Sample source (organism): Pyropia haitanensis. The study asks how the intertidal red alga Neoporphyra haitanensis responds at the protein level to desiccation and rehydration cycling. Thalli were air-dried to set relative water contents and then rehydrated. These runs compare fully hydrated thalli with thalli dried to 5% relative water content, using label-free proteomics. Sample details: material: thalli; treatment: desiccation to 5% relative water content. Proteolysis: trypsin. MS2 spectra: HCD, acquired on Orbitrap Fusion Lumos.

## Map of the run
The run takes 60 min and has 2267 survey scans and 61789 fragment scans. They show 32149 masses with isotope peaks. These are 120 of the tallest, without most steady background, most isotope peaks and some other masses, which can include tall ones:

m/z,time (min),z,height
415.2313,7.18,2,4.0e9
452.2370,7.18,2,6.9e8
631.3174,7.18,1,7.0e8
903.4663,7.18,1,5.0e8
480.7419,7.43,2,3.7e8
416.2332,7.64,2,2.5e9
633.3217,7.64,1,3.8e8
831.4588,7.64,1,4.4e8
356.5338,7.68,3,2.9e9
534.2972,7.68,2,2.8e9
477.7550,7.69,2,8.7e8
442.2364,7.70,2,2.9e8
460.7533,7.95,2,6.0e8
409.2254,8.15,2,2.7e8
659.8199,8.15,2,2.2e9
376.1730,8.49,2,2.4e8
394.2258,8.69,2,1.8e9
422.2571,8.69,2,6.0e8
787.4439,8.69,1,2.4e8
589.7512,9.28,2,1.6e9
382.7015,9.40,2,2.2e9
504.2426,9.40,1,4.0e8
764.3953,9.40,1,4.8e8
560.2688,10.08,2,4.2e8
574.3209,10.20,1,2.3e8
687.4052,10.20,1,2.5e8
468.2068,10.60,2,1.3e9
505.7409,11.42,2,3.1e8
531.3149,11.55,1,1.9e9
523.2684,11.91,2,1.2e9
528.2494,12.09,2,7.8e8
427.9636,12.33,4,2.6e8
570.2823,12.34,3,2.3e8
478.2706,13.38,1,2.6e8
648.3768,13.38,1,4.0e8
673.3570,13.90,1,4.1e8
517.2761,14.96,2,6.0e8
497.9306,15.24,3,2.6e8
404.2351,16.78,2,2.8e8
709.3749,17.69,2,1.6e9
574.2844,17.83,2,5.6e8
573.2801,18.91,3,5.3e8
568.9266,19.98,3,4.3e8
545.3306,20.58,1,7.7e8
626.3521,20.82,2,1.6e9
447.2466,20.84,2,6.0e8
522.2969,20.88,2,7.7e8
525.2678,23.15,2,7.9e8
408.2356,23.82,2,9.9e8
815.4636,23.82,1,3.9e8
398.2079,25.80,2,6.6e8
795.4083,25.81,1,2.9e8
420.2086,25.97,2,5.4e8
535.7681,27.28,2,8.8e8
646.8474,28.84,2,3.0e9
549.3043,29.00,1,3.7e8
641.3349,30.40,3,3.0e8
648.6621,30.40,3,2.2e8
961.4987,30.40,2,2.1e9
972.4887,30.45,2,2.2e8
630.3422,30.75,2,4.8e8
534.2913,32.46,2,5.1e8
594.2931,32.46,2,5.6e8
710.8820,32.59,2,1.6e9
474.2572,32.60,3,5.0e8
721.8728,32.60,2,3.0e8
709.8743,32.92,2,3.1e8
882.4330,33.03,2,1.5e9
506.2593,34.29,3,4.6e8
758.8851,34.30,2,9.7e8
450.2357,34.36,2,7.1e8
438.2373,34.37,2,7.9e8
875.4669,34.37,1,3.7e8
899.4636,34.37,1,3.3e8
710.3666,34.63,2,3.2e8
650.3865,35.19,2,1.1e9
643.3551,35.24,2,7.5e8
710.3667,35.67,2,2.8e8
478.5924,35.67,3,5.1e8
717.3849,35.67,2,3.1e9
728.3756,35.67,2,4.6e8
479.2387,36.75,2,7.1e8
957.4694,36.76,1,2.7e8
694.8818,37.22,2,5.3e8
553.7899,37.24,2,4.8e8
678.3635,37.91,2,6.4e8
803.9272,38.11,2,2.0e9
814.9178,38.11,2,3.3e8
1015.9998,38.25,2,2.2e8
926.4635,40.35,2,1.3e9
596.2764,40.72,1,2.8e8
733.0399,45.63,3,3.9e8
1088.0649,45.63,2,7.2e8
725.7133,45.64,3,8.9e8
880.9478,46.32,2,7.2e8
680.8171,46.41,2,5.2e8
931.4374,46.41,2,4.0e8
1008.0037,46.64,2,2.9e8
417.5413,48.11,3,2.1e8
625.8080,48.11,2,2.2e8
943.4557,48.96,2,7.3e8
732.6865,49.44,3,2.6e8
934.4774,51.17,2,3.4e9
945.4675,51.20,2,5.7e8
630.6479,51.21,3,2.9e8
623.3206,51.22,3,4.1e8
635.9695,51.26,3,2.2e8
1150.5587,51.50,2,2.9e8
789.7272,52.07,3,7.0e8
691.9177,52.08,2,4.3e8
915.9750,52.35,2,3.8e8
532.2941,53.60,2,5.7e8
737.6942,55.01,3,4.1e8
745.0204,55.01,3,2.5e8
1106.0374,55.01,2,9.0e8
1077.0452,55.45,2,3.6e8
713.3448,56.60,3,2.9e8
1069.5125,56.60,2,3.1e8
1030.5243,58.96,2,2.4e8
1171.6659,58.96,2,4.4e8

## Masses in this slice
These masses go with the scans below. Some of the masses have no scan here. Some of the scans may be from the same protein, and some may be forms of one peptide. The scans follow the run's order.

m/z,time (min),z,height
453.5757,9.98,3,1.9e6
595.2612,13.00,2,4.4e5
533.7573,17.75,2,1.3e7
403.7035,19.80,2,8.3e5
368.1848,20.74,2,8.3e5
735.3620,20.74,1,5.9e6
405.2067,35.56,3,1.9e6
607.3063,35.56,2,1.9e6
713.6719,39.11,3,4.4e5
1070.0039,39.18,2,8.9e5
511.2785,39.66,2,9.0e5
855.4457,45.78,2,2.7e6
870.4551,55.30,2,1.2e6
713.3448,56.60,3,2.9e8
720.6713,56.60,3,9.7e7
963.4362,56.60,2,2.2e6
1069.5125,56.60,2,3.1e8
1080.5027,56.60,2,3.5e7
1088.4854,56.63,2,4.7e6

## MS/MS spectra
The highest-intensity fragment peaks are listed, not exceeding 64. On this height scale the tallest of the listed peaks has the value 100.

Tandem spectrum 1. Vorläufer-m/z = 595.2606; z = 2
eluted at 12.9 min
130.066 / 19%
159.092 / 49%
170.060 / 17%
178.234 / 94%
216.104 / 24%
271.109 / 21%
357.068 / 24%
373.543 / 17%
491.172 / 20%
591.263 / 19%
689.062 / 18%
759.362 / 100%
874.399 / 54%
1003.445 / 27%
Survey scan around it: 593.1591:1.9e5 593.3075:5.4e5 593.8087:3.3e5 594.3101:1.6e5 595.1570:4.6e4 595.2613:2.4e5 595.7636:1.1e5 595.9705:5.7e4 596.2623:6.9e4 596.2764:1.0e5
Peptide: WEDPANSEGGK (high, 90%)
From: Uncharacterized protein (I4F81_005264, A0ACC3BXB9, Pyropia yezoensis)
Peaks accounted for:
159.092	immonium W
591.263	y6
759.362	y8
874.399	y9
1003.445	y10

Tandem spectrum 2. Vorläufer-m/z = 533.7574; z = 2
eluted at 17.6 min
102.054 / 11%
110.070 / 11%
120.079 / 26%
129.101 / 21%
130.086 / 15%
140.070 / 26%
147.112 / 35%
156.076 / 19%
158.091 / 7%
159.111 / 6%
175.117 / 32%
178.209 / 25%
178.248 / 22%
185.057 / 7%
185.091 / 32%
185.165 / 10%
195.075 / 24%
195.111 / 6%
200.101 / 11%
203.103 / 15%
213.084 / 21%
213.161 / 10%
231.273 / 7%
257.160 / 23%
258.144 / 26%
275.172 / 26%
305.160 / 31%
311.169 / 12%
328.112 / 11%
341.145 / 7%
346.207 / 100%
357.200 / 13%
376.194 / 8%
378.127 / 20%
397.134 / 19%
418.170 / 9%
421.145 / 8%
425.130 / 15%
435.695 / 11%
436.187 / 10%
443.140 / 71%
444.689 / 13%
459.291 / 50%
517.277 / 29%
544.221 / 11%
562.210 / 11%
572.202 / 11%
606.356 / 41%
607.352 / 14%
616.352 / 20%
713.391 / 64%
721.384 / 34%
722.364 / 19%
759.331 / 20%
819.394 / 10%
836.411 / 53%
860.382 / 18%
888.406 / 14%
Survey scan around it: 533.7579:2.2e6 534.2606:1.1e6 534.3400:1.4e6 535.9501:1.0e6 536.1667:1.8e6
Peptide: ETDDFIAQK (very high, 99%)
From: Triosephosphate isomerase (K7WKJ3, Pyropia haitanensis)
Peaks accounted for:
102.054	a1
120.079	immonium F
129.101	y1-H2O
130.086	y1-NH3
147.112	y1
200.101	int. AQ
203.103	a2
213.084	b2-H2O
257.160	y2-H2O
258.144	y2-NH3
275.172	y2
328.112	b3-H2O
346.207	y3
378.127	int. DDF
443.140	b4-H2O
459.291	y4
606.356	y5
721.384	y6
819.394	y7-NH3
836.411	y7

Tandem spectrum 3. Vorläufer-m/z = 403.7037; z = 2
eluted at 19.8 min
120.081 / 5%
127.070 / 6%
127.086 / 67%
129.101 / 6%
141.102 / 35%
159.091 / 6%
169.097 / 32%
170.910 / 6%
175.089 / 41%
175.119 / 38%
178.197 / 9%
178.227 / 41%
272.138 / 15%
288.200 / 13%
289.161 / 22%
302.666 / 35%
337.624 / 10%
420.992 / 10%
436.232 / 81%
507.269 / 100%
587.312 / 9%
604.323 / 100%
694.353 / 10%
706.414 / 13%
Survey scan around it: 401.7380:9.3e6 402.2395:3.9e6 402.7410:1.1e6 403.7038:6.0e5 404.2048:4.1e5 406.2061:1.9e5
Peptide: AMPAFGGR (very high, 99%)
From: Cytochrome c6 (petJ, M9PRP8, Pyropia haitanensis)
Peaks accounted for:
120.081	immonium F
141.102	int. PA-CO
169.097	int. PA
175.089	a2
175.119	y1
289.161	y3
302.666	y6^2
436.232	y4
507.269	y5
604.323	y6

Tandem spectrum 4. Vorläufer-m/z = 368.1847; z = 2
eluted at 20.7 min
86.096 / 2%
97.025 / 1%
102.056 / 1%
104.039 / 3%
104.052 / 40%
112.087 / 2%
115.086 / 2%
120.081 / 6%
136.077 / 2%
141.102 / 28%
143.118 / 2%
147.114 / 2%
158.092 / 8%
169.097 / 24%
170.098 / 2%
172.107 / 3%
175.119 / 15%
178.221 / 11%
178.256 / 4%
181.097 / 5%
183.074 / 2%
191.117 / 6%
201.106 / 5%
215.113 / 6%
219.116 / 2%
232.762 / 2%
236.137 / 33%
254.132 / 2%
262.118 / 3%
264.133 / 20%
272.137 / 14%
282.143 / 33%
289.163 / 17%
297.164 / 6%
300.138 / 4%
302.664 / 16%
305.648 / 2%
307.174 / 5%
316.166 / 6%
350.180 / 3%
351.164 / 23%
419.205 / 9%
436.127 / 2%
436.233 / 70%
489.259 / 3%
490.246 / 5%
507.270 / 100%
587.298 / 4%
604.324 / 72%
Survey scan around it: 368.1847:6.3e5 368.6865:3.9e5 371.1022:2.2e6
Against scan 3, the neutral mass is about 71.04 Da lighter. Shared peaks include scan 3's y1, y3, y4, y5, y6 and y6^2.
Peptide: MPAFGGR (very high, 99%)
From: Cytochrome c6 (petJ, M9PRP8, Pyropia haitanensis)
Peaks accounted for:
104.052	immonium M
112.087	immonium R-NH3
120.081	immonium F
141.102	int. PA-CO
158.092	y1-NH3
169.097	int. PA
170.098	int. PA M+1
175.119	y1
191.117	int. AF-CO
201.106	a2
215.113	y2-NH3
219.116	int. AF
262.118	int. FGG
272.137	y3-NH3
289.163	y3
300.138	b3
302.664	y6^2
316.166	int. PAF
419.205	y4-NH3
436.233	y4
490.246	y5-NH3
507.270	y5
587.298	y6-NH3
604.324	y6

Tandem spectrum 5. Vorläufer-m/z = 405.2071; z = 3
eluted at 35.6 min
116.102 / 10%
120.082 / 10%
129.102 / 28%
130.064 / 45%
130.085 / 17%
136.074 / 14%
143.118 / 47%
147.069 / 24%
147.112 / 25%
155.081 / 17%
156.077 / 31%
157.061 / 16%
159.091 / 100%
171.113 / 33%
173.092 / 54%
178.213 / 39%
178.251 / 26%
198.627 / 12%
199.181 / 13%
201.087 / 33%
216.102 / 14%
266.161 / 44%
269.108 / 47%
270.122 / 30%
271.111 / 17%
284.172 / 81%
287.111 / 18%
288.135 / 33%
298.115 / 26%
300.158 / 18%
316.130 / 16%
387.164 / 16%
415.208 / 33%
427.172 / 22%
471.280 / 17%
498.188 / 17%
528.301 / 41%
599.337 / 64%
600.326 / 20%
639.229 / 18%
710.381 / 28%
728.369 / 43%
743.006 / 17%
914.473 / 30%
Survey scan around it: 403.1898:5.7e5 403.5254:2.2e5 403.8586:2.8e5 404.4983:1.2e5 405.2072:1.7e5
Peptide: VAEWEALMHK (very high, 99%)
From: Uncharacterized protein (I4F81_008013, A0ACC3C6Q5, Pyropia yezoensis)
Peaks accounted for:
129.102	y1-H2O
130.085	y1-NH3
143.118	a2
147.112	y1
159.091	immonium W
171.113	b2
173.092	int. AE-CO
201.087	int. AE
266.161	y2-H2O
269.108	int. MH
284.172	y2
288.135	int. EW-CO
300.158	b3
316.130	int. EW
415.208	y3
528.301	y4
599.337	y5
728.369	y6
914.473	y7

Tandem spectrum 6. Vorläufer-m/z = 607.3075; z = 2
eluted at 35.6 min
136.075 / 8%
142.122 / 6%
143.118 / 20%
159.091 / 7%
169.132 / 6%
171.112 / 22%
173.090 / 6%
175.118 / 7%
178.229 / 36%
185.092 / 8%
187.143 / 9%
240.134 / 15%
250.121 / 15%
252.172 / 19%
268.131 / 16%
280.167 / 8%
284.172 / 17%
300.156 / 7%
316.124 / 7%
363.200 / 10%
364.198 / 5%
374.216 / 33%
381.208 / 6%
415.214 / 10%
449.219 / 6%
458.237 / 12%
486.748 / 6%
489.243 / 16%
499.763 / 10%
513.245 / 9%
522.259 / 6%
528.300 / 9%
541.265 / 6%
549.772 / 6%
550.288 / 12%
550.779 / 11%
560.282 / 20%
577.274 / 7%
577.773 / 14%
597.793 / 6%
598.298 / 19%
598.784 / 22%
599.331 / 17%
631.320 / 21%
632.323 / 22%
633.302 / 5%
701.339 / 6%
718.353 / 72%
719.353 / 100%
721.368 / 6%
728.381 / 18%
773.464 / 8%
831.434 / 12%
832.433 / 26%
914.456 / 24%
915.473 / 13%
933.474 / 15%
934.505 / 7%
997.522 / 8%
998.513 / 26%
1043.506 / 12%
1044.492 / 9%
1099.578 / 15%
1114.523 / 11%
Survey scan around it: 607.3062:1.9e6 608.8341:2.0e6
Same neutral mass as scan 5, at another charge and at about the same time. Shared peaks include that scan's b2, b3, y2, y3, y4, y5, y6 and y7.
Peptide: VAEWEALMHK (very high, 99%)
From: Uncharacterized protein (I4F81_008013, A0ACC3C6Q5, Pyropia yezoensis)
Peaks accounted for:
143.118	a2
159.091	immonium W
171.112	b2
284.172	y2
300.156	b3
415.214	y3
449.219	y7-NH3^2
513.245	y8-H2O^2
522.259	y8^2
528.300	y4
598.298	precursor-H2O^2
598.784	precursor-NH3^2
599.331	y5
728.381	y6
914.456	y7
1043.506	y8
1114.523	y9

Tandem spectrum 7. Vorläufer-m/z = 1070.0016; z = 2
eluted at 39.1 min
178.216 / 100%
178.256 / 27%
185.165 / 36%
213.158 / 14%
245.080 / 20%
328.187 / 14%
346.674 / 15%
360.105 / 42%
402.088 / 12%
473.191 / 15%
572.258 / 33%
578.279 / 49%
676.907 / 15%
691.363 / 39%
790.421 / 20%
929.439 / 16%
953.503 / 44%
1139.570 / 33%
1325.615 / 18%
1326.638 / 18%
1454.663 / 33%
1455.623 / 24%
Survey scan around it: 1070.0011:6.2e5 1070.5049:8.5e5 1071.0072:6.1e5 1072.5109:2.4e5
Peptide: LVDEDIEDAAN[Deamidated]YVLSQSEK (very high, 98%)
From: Cytochrome c6 (petJ, M9PRP8, Pyropia haitanensis)
Peaks accounted for:
185.165	a2
213.158	b2
328.187	b3
360.105	int. DED
473.191	int. DEDI
572.258	b5
578.279	y5
691.363	y6
790.421	y7
953.503	y8
1139.570	y10
1325.615	y12
1454.663	y13

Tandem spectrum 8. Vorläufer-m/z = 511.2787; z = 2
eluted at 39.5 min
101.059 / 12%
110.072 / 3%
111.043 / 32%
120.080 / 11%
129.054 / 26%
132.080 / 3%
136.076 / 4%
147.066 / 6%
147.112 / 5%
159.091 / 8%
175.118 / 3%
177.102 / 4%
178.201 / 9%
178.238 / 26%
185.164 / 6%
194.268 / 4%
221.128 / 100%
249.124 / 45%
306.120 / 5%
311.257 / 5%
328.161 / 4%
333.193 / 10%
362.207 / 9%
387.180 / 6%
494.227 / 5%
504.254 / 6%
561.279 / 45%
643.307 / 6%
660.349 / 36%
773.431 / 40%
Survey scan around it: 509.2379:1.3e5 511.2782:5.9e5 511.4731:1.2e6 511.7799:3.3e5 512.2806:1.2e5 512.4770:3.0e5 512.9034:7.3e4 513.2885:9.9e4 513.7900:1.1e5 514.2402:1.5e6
Peptide: TFLVGGNWK (high, 95%)
From: Triosephosphate isomerase (K7WKJ3, Pyropia haitanensis)
Peaks accounted for:
120.080	immonium F
147.112	y1
159.091	immonium W
221.128	a2
249.124	b2
328.161	int. VGGN
333.193	y2
362.207	b3
504.254	y4
561.279	y5
660.349	y6
773.431	y7

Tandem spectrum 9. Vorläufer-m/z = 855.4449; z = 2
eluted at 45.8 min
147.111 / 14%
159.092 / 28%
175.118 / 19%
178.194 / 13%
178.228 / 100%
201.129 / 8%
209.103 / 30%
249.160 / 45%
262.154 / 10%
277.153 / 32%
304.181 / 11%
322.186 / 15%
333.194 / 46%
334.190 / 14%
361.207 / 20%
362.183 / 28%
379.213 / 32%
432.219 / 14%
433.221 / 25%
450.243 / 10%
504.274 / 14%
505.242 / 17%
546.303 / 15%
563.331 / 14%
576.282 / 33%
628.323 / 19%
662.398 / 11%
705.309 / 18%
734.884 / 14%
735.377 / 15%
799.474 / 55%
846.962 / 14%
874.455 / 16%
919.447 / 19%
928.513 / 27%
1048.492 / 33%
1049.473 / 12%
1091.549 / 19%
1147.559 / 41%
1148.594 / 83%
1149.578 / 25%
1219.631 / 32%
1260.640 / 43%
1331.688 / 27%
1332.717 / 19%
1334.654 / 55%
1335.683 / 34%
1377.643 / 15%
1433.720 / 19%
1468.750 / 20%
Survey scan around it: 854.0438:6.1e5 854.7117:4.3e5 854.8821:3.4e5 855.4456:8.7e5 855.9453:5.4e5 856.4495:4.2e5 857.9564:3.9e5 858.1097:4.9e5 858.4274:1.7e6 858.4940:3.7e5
Peptide: QLHALVETIEAGDWK (very high, 99%)
From: Triosephosphate isomerase (K7WKJ3, Pyropia haitanensis)
Peaks accounted for:
147.111	y1
159.092	immonium W
322.186	int. LHA
333.194	y2
362.183	b3-NH3
379.213	b3
433.221	b4-NH3
450.243	b4
505.242	y4
546.303	b5-NH3
563.331	b5
576.282	y5
662.398	b6
705.309	y6
734.884	y13^2
919.447	y8
1048.492	y9
1147.559	y10
1260.640	y11
1331.688	y12
1468.750	y13

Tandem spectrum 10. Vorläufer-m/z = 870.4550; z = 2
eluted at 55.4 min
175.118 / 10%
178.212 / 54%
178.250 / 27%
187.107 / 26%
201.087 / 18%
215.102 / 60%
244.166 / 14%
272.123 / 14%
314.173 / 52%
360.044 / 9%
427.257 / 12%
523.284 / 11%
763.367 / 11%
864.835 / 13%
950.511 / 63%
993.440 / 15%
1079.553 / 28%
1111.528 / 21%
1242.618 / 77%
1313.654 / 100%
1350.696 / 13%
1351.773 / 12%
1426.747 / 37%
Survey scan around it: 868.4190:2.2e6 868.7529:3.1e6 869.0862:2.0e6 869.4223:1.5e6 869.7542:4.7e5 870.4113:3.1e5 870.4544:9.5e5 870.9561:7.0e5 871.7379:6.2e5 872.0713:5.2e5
Peptide: DVVIAYEPVWAIGTGK, carrying a sodium ion in place of a proton (+21.982 Da) at an undetermined site (low, 40%)
From: Triosephosphate isomerase (K7WKJ3, Pyropia haitanensis), if the peptide is right
Peaks accounted for:
187.107	a2
215.102	b2
314.173	b3
427.257	b4
1079.553	y10
1242.618	y11
1313.654	y12
1426.747	y13

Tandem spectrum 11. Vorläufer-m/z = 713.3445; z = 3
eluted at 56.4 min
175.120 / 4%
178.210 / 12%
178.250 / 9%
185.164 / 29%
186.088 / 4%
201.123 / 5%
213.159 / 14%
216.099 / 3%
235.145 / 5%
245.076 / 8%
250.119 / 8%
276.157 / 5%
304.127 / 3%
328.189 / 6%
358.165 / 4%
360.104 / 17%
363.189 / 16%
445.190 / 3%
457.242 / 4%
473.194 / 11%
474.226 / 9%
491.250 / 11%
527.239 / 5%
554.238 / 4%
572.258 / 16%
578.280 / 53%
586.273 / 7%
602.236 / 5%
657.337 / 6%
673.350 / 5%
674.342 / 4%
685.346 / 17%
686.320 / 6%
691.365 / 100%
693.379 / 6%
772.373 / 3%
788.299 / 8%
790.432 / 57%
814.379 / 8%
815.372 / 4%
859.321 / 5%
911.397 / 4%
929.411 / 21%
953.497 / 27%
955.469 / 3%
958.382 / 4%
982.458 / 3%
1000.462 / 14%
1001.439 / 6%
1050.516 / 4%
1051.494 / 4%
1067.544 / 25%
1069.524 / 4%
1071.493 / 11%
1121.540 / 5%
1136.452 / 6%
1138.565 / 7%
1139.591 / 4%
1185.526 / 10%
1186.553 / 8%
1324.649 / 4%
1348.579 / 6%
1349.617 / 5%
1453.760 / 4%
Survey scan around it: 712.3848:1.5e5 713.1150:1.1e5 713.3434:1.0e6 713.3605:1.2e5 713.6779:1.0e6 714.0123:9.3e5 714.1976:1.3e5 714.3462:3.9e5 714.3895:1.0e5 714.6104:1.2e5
Against scan 7, this peptide measures about 0.98 Da lighter. The peaks in common include that scan's b2, b3, b5, y5, y6, y7 and y8. Moved by the same mass: scan 7's y12 to 1324.649.
Peptide: LVDEDIEDAANYVLSQSEK (very high, 99%)
From: Cytochrome c6 (petJ, M9PRP8, Pyropia haitanensis)
Peaks accounted for:
185.164	a2
186.088	int. AN
201.123	int. LS
213.159	b2
216.099	int. SQ
245.076	int. DE
276.157	y2
328.189	b3
358.165	int. EDI
360.104	int. DED
363.189	y3
473.194	int. DEDI
474.226	y4-NH3
491.250	y4
554.238	b5-H2O
572.258	b5
578.280	y5
673.350	y6-H2O
674.342	y6-NH3
685.346	b6
691.365	y6
790.432	y7
814.379	b7
911.397	b8-H2O
929.411	b8
953.497	y8
1000.462	b9
1050.516	y9-NH3
1067.544	y9
1071.493	b10
1121.540	y10-NH3
1138.565	y10
1185.526	b11
1324.649	y12
1348.579	b12

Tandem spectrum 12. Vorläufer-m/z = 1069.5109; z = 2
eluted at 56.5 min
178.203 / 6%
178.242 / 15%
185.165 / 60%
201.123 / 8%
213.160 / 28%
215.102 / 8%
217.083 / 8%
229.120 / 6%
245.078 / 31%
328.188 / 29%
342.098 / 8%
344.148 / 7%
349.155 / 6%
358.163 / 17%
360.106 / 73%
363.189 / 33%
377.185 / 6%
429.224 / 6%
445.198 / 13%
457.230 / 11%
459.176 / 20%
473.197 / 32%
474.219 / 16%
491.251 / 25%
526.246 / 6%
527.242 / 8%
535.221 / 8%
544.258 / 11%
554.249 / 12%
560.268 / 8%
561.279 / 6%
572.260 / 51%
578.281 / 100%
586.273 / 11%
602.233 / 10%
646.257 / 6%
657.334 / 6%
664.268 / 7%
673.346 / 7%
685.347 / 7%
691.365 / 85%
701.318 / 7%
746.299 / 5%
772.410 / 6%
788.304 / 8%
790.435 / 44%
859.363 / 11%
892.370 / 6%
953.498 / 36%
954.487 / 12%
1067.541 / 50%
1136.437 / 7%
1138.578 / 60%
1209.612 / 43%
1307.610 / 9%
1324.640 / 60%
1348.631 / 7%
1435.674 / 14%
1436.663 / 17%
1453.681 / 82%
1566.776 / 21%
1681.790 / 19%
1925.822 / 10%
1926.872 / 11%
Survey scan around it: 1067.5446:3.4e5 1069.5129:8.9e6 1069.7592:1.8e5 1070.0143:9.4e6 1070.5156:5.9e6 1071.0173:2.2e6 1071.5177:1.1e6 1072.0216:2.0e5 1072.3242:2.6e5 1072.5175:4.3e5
The same neutral mass as scan 11, at another charge and at about the same time. Shared peaks include that scan's y4, y5, y6, y7, y8, y9, y10 and y12.
Peptide: LVDEDIEDAANYVLSQSEK (very high, 99%)
From: Cytochrome c6 (petJ, M9PRP8, Pyropia haitanensis)
Peaks accounted for:
185.165	a2
201.123	int. LS
213.160	b2
215.102	int. VD
217.083	int. SE
229.120	int. DI
245.078	int. DE
328.188	b3
344.148	int. VDE
349.155	int. ANY
358.163	int. EDI
360.106	int. DED
363.189	y3
377.185	int. NYV
457.230	b4
459.176	int. VDED
474.219	y4-NH3
491.251	y4
554.249	b5-H2O
560.268	y5-H2O
561.279	y10-NH3^2
572.260	b5
578.281	y5
673.346	y6-H2O
685.347	b6
691.365	y6
790.435	y7
953.498	y8
1067.541	y9
1138.578	y10
1209.612	y11
1307.610	y12-NH3
1324.640	y12
1435.674	y13-H2O
1436.663	y13-NH3
1453.681	y13
1566.776	y14
1681.790	y15

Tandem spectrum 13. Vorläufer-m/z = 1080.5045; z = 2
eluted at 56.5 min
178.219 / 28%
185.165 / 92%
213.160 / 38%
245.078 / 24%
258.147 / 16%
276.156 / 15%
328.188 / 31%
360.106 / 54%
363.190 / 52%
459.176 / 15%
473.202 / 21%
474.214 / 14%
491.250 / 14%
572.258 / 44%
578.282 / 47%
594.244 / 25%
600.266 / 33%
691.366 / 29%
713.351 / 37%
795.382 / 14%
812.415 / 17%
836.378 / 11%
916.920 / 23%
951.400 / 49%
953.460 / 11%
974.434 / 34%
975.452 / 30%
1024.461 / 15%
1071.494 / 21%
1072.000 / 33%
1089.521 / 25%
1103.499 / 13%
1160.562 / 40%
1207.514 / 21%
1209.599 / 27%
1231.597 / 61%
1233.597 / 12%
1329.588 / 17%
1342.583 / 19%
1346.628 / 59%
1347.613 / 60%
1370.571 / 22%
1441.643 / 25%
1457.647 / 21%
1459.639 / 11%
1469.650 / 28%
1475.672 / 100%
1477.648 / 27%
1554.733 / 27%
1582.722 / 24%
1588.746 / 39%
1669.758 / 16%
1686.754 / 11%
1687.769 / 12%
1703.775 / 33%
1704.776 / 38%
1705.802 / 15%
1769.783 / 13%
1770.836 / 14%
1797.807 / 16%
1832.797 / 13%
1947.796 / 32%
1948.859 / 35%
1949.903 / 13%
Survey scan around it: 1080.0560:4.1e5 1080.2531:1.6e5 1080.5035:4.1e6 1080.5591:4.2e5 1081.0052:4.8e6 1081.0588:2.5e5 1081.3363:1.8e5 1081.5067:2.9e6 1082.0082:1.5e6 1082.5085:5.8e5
Compared with scan 11, the neutral mass is about 21.98 Da heavier. Shared peaks include that scan's b2, b3, b5, y2, y3, y4, y5 and y6. Moved by the same mass: scan 11's b7 to 836.378, b8 to 951.400, b11 to 1207.514, b12 to 1370.571.
Peptide: LVDEDIEDAANYVLSQSEK and a sodium ion in place of a proton (+21.982 Da), position not fixed by the fragments (high, 90%)
From: Cytochrome c6 (petJ, M9PRP8, Pyropia haitanensis)
Peaks accounted for:
185.165	a2
213.160	b2
245.078	int. DE
258.147	y2-H2O
276.156	y2
328.188	b3
360.106	int. DED
363.190	y3
459.176	int. VDED
474.214	y4-NH3
491.250	y4
572.258	b5
578.282	y5
691.366	y6
836.378	b7
916.920	y16^2
951.400	b8
974.434	y17^2
1071.494	precursor-H2O^2
1072.000	precursor-NH3^2
1207.514	b11
1209.599	y11
1342.583	a12
1370.571	b12
1441.643	a13
1457.647	y13-H2O
1469.650	b13
1475.672	y13
1554.733	a14
1582.722	b14
1588.746	y14
1669.758	b15
1686.754	y15-NH3
1687.769	y15-NH3 M+1
1703.775	y15
1704.776	y15 M+1
1797.807	b16
1832.797	y16

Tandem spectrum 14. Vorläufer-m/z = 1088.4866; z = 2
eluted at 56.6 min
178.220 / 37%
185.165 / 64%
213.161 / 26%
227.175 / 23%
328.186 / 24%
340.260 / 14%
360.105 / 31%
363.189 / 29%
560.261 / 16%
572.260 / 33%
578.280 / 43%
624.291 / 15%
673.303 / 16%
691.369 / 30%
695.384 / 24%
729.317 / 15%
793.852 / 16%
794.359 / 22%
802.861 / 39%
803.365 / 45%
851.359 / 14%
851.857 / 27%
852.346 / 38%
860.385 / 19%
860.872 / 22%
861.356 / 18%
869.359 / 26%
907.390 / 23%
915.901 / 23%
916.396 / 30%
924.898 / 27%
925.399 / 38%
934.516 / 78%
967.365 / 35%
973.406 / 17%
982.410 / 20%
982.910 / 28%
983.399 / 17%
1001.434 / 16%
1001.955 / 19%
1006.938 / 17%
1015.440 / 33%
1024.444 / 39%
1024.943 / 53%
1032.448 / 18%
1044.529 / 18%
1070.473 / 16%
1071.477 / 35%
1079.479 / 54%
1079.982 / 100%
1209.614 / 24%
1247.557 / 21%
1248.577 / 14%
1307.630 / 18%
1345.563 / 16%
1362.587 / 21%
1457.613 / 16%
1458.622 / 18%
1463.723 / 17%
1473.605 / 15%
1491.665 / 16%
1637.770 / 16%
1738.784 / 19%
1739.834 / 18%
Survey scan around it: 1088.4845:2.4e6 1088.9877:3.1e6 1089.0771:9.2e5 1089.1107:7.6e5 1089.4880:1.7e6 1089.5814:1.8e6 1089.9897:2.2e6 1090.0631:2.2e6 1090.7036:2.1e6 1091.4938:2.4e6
Peptide: no peptide assigned

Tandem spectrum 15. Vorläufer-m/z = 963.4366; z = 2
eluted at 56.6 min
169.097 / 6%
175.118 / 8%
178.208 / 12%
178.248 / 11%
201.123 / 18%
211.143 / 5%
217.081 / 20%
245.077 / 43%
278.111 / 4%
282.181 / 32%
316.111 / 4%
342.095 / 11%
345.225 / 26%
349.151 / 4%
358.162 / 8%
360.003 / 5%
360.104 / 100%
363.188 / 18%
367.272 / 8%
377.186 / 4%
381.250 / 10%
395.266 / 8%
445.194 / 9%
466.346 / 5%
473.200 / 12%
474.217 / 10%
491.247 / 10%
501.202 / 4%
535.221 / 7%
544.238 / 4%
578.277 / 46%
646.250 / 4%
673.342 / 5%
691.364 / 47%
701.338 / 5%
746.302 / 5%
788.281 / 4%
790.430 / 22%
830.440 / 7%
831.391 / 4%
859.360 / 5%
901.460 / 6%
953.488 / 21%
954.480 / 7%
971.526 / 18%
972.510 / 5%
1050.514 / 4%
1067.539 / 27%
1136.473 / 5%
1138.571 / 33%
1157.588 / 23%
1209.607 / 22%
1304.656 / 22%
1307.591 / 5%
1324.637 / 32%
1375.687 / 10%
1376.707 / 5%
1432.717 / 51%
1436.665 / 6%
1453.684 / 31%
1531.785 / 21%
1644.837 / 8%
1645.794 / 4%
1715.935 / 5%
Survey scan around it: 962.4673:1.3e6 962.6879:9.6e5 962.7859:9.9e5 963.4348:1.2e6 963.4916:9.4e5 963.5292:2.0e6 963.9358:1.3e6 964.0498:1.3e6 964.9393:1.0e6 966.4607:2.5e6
Compared with scan 12, the neutral mass is about 212.15 Da lighter. The two peak together, so the shorter may have broken off the longer in the ion source. Recurring here: scan 12's y6, y7, y8, y9, y10, y11, y12 and y13. Shifted by that mass: that scan's b4 to 245.077 (b2 here), b5 to 360.104 (b3 here).
Peptide: DEDIEDAANYVLSQSEK (very high, 99%)
From: Cytochrome c6 (petJ, M9PRP8, Pyropia haitanensis)
Peaks accounted for:
201.123	int. LS
217.081	a2
245.077	b2
278.111	int. NY
342.095	b3-H2O
349.151	int. ANY
358.162	int. EDI
360.104	b3
363.188	y3
474.217	y4-NH3
491.247	y4
578.277	y5
673.342	y6-H2O
691.364	y6
790.430	y7
953.488	y8
1050.514	y9-NH3
1067.539	y9
1138.571	y10
1209.607	y11
1324.637	y12
1436.665	y13-NH3
1453.684	y13

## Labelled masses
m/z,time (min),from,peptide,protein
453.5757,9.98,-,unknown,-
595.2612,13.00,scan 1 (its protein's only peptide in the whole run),WEDPANSEGGK,Uncharacterized protein (A0ACC3BXB9) (rests on one peptide)
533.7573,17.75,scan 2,ETDDFIAQK,Triosephosphate isomerase (K7WKJ3)
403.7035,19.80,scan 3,AMPAFGGR,petJ
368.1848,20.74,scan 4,MPAFGGR,petJ
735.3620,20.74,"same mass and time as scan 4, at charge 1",MPAFGGR,petJ
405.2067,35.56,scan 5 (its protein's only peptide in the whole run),VAEWEALMHK,Uncharacterized protein (A0ACC3C6Q5) (rests on one peptide)
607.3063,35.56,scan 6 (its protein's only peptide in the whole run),VAEWEALMHK,Uncharacterized protein (A0ACC3C6Q5) (rests on one peptide)
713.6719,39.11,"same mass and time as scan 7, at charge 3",LVDEDIEDAAN[Deamidated]YVLSQSEK,petJ
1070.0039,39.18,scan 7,LVDEDIEDAAN[Deamidated]YVLSQSEK,petJ
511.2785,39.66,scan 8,TFLVGGNWK,Triosephosphate isomerase (K7WKJ3)
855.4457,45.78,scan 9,QLHALVETIEAGDWK,Triosephosphate isomerase (K7WKJ3)
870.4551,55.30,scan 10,DVVIAYEPVWAIGTGK with a sodium ion in place of a proton (+21.982 Da) (unlocalised) (only a guess),"Triosephosphate isomerase (K7WKJ3), if the peptide is right"
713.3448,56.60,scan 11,LVDEDIEDAANYVLSQSEK,petJ
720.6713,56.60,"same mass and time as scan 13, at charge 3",LVDEDIEDAANYVLSQSEK + a sodium ion in place of a proton (+21.982 Da) (site open),petJ
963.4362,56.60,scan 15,DEDIEDAANYVLSQSEK,petJ
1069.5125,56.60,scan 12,LVDEDIEDAANYVLSQSEK,petJ
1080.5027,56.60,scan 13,"LVDEDIEDAANYVLSQSEK, carrying a sodium ion in place of a proton (+21.982 Da) at an undetermined site",petJ
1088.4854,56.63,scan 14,unknown,-

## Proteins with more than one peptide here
- Scans 2, 8 and 9: 3 peptides of Triosephosphate isomerase (K7WKJ3, Pyropia haitanensis). These scans cover residues 51-59, 154-162 and 196-210 of its 307 residues. Scan 10 may belong here too.
- Scans 3, 4, 7, 11, 12, 13 and 15: 4 peptides of Cytochrome c6 (petJ, M9PRP8, Pyropia haitanensis). These scans cover residues 82-108 of its 110 residues.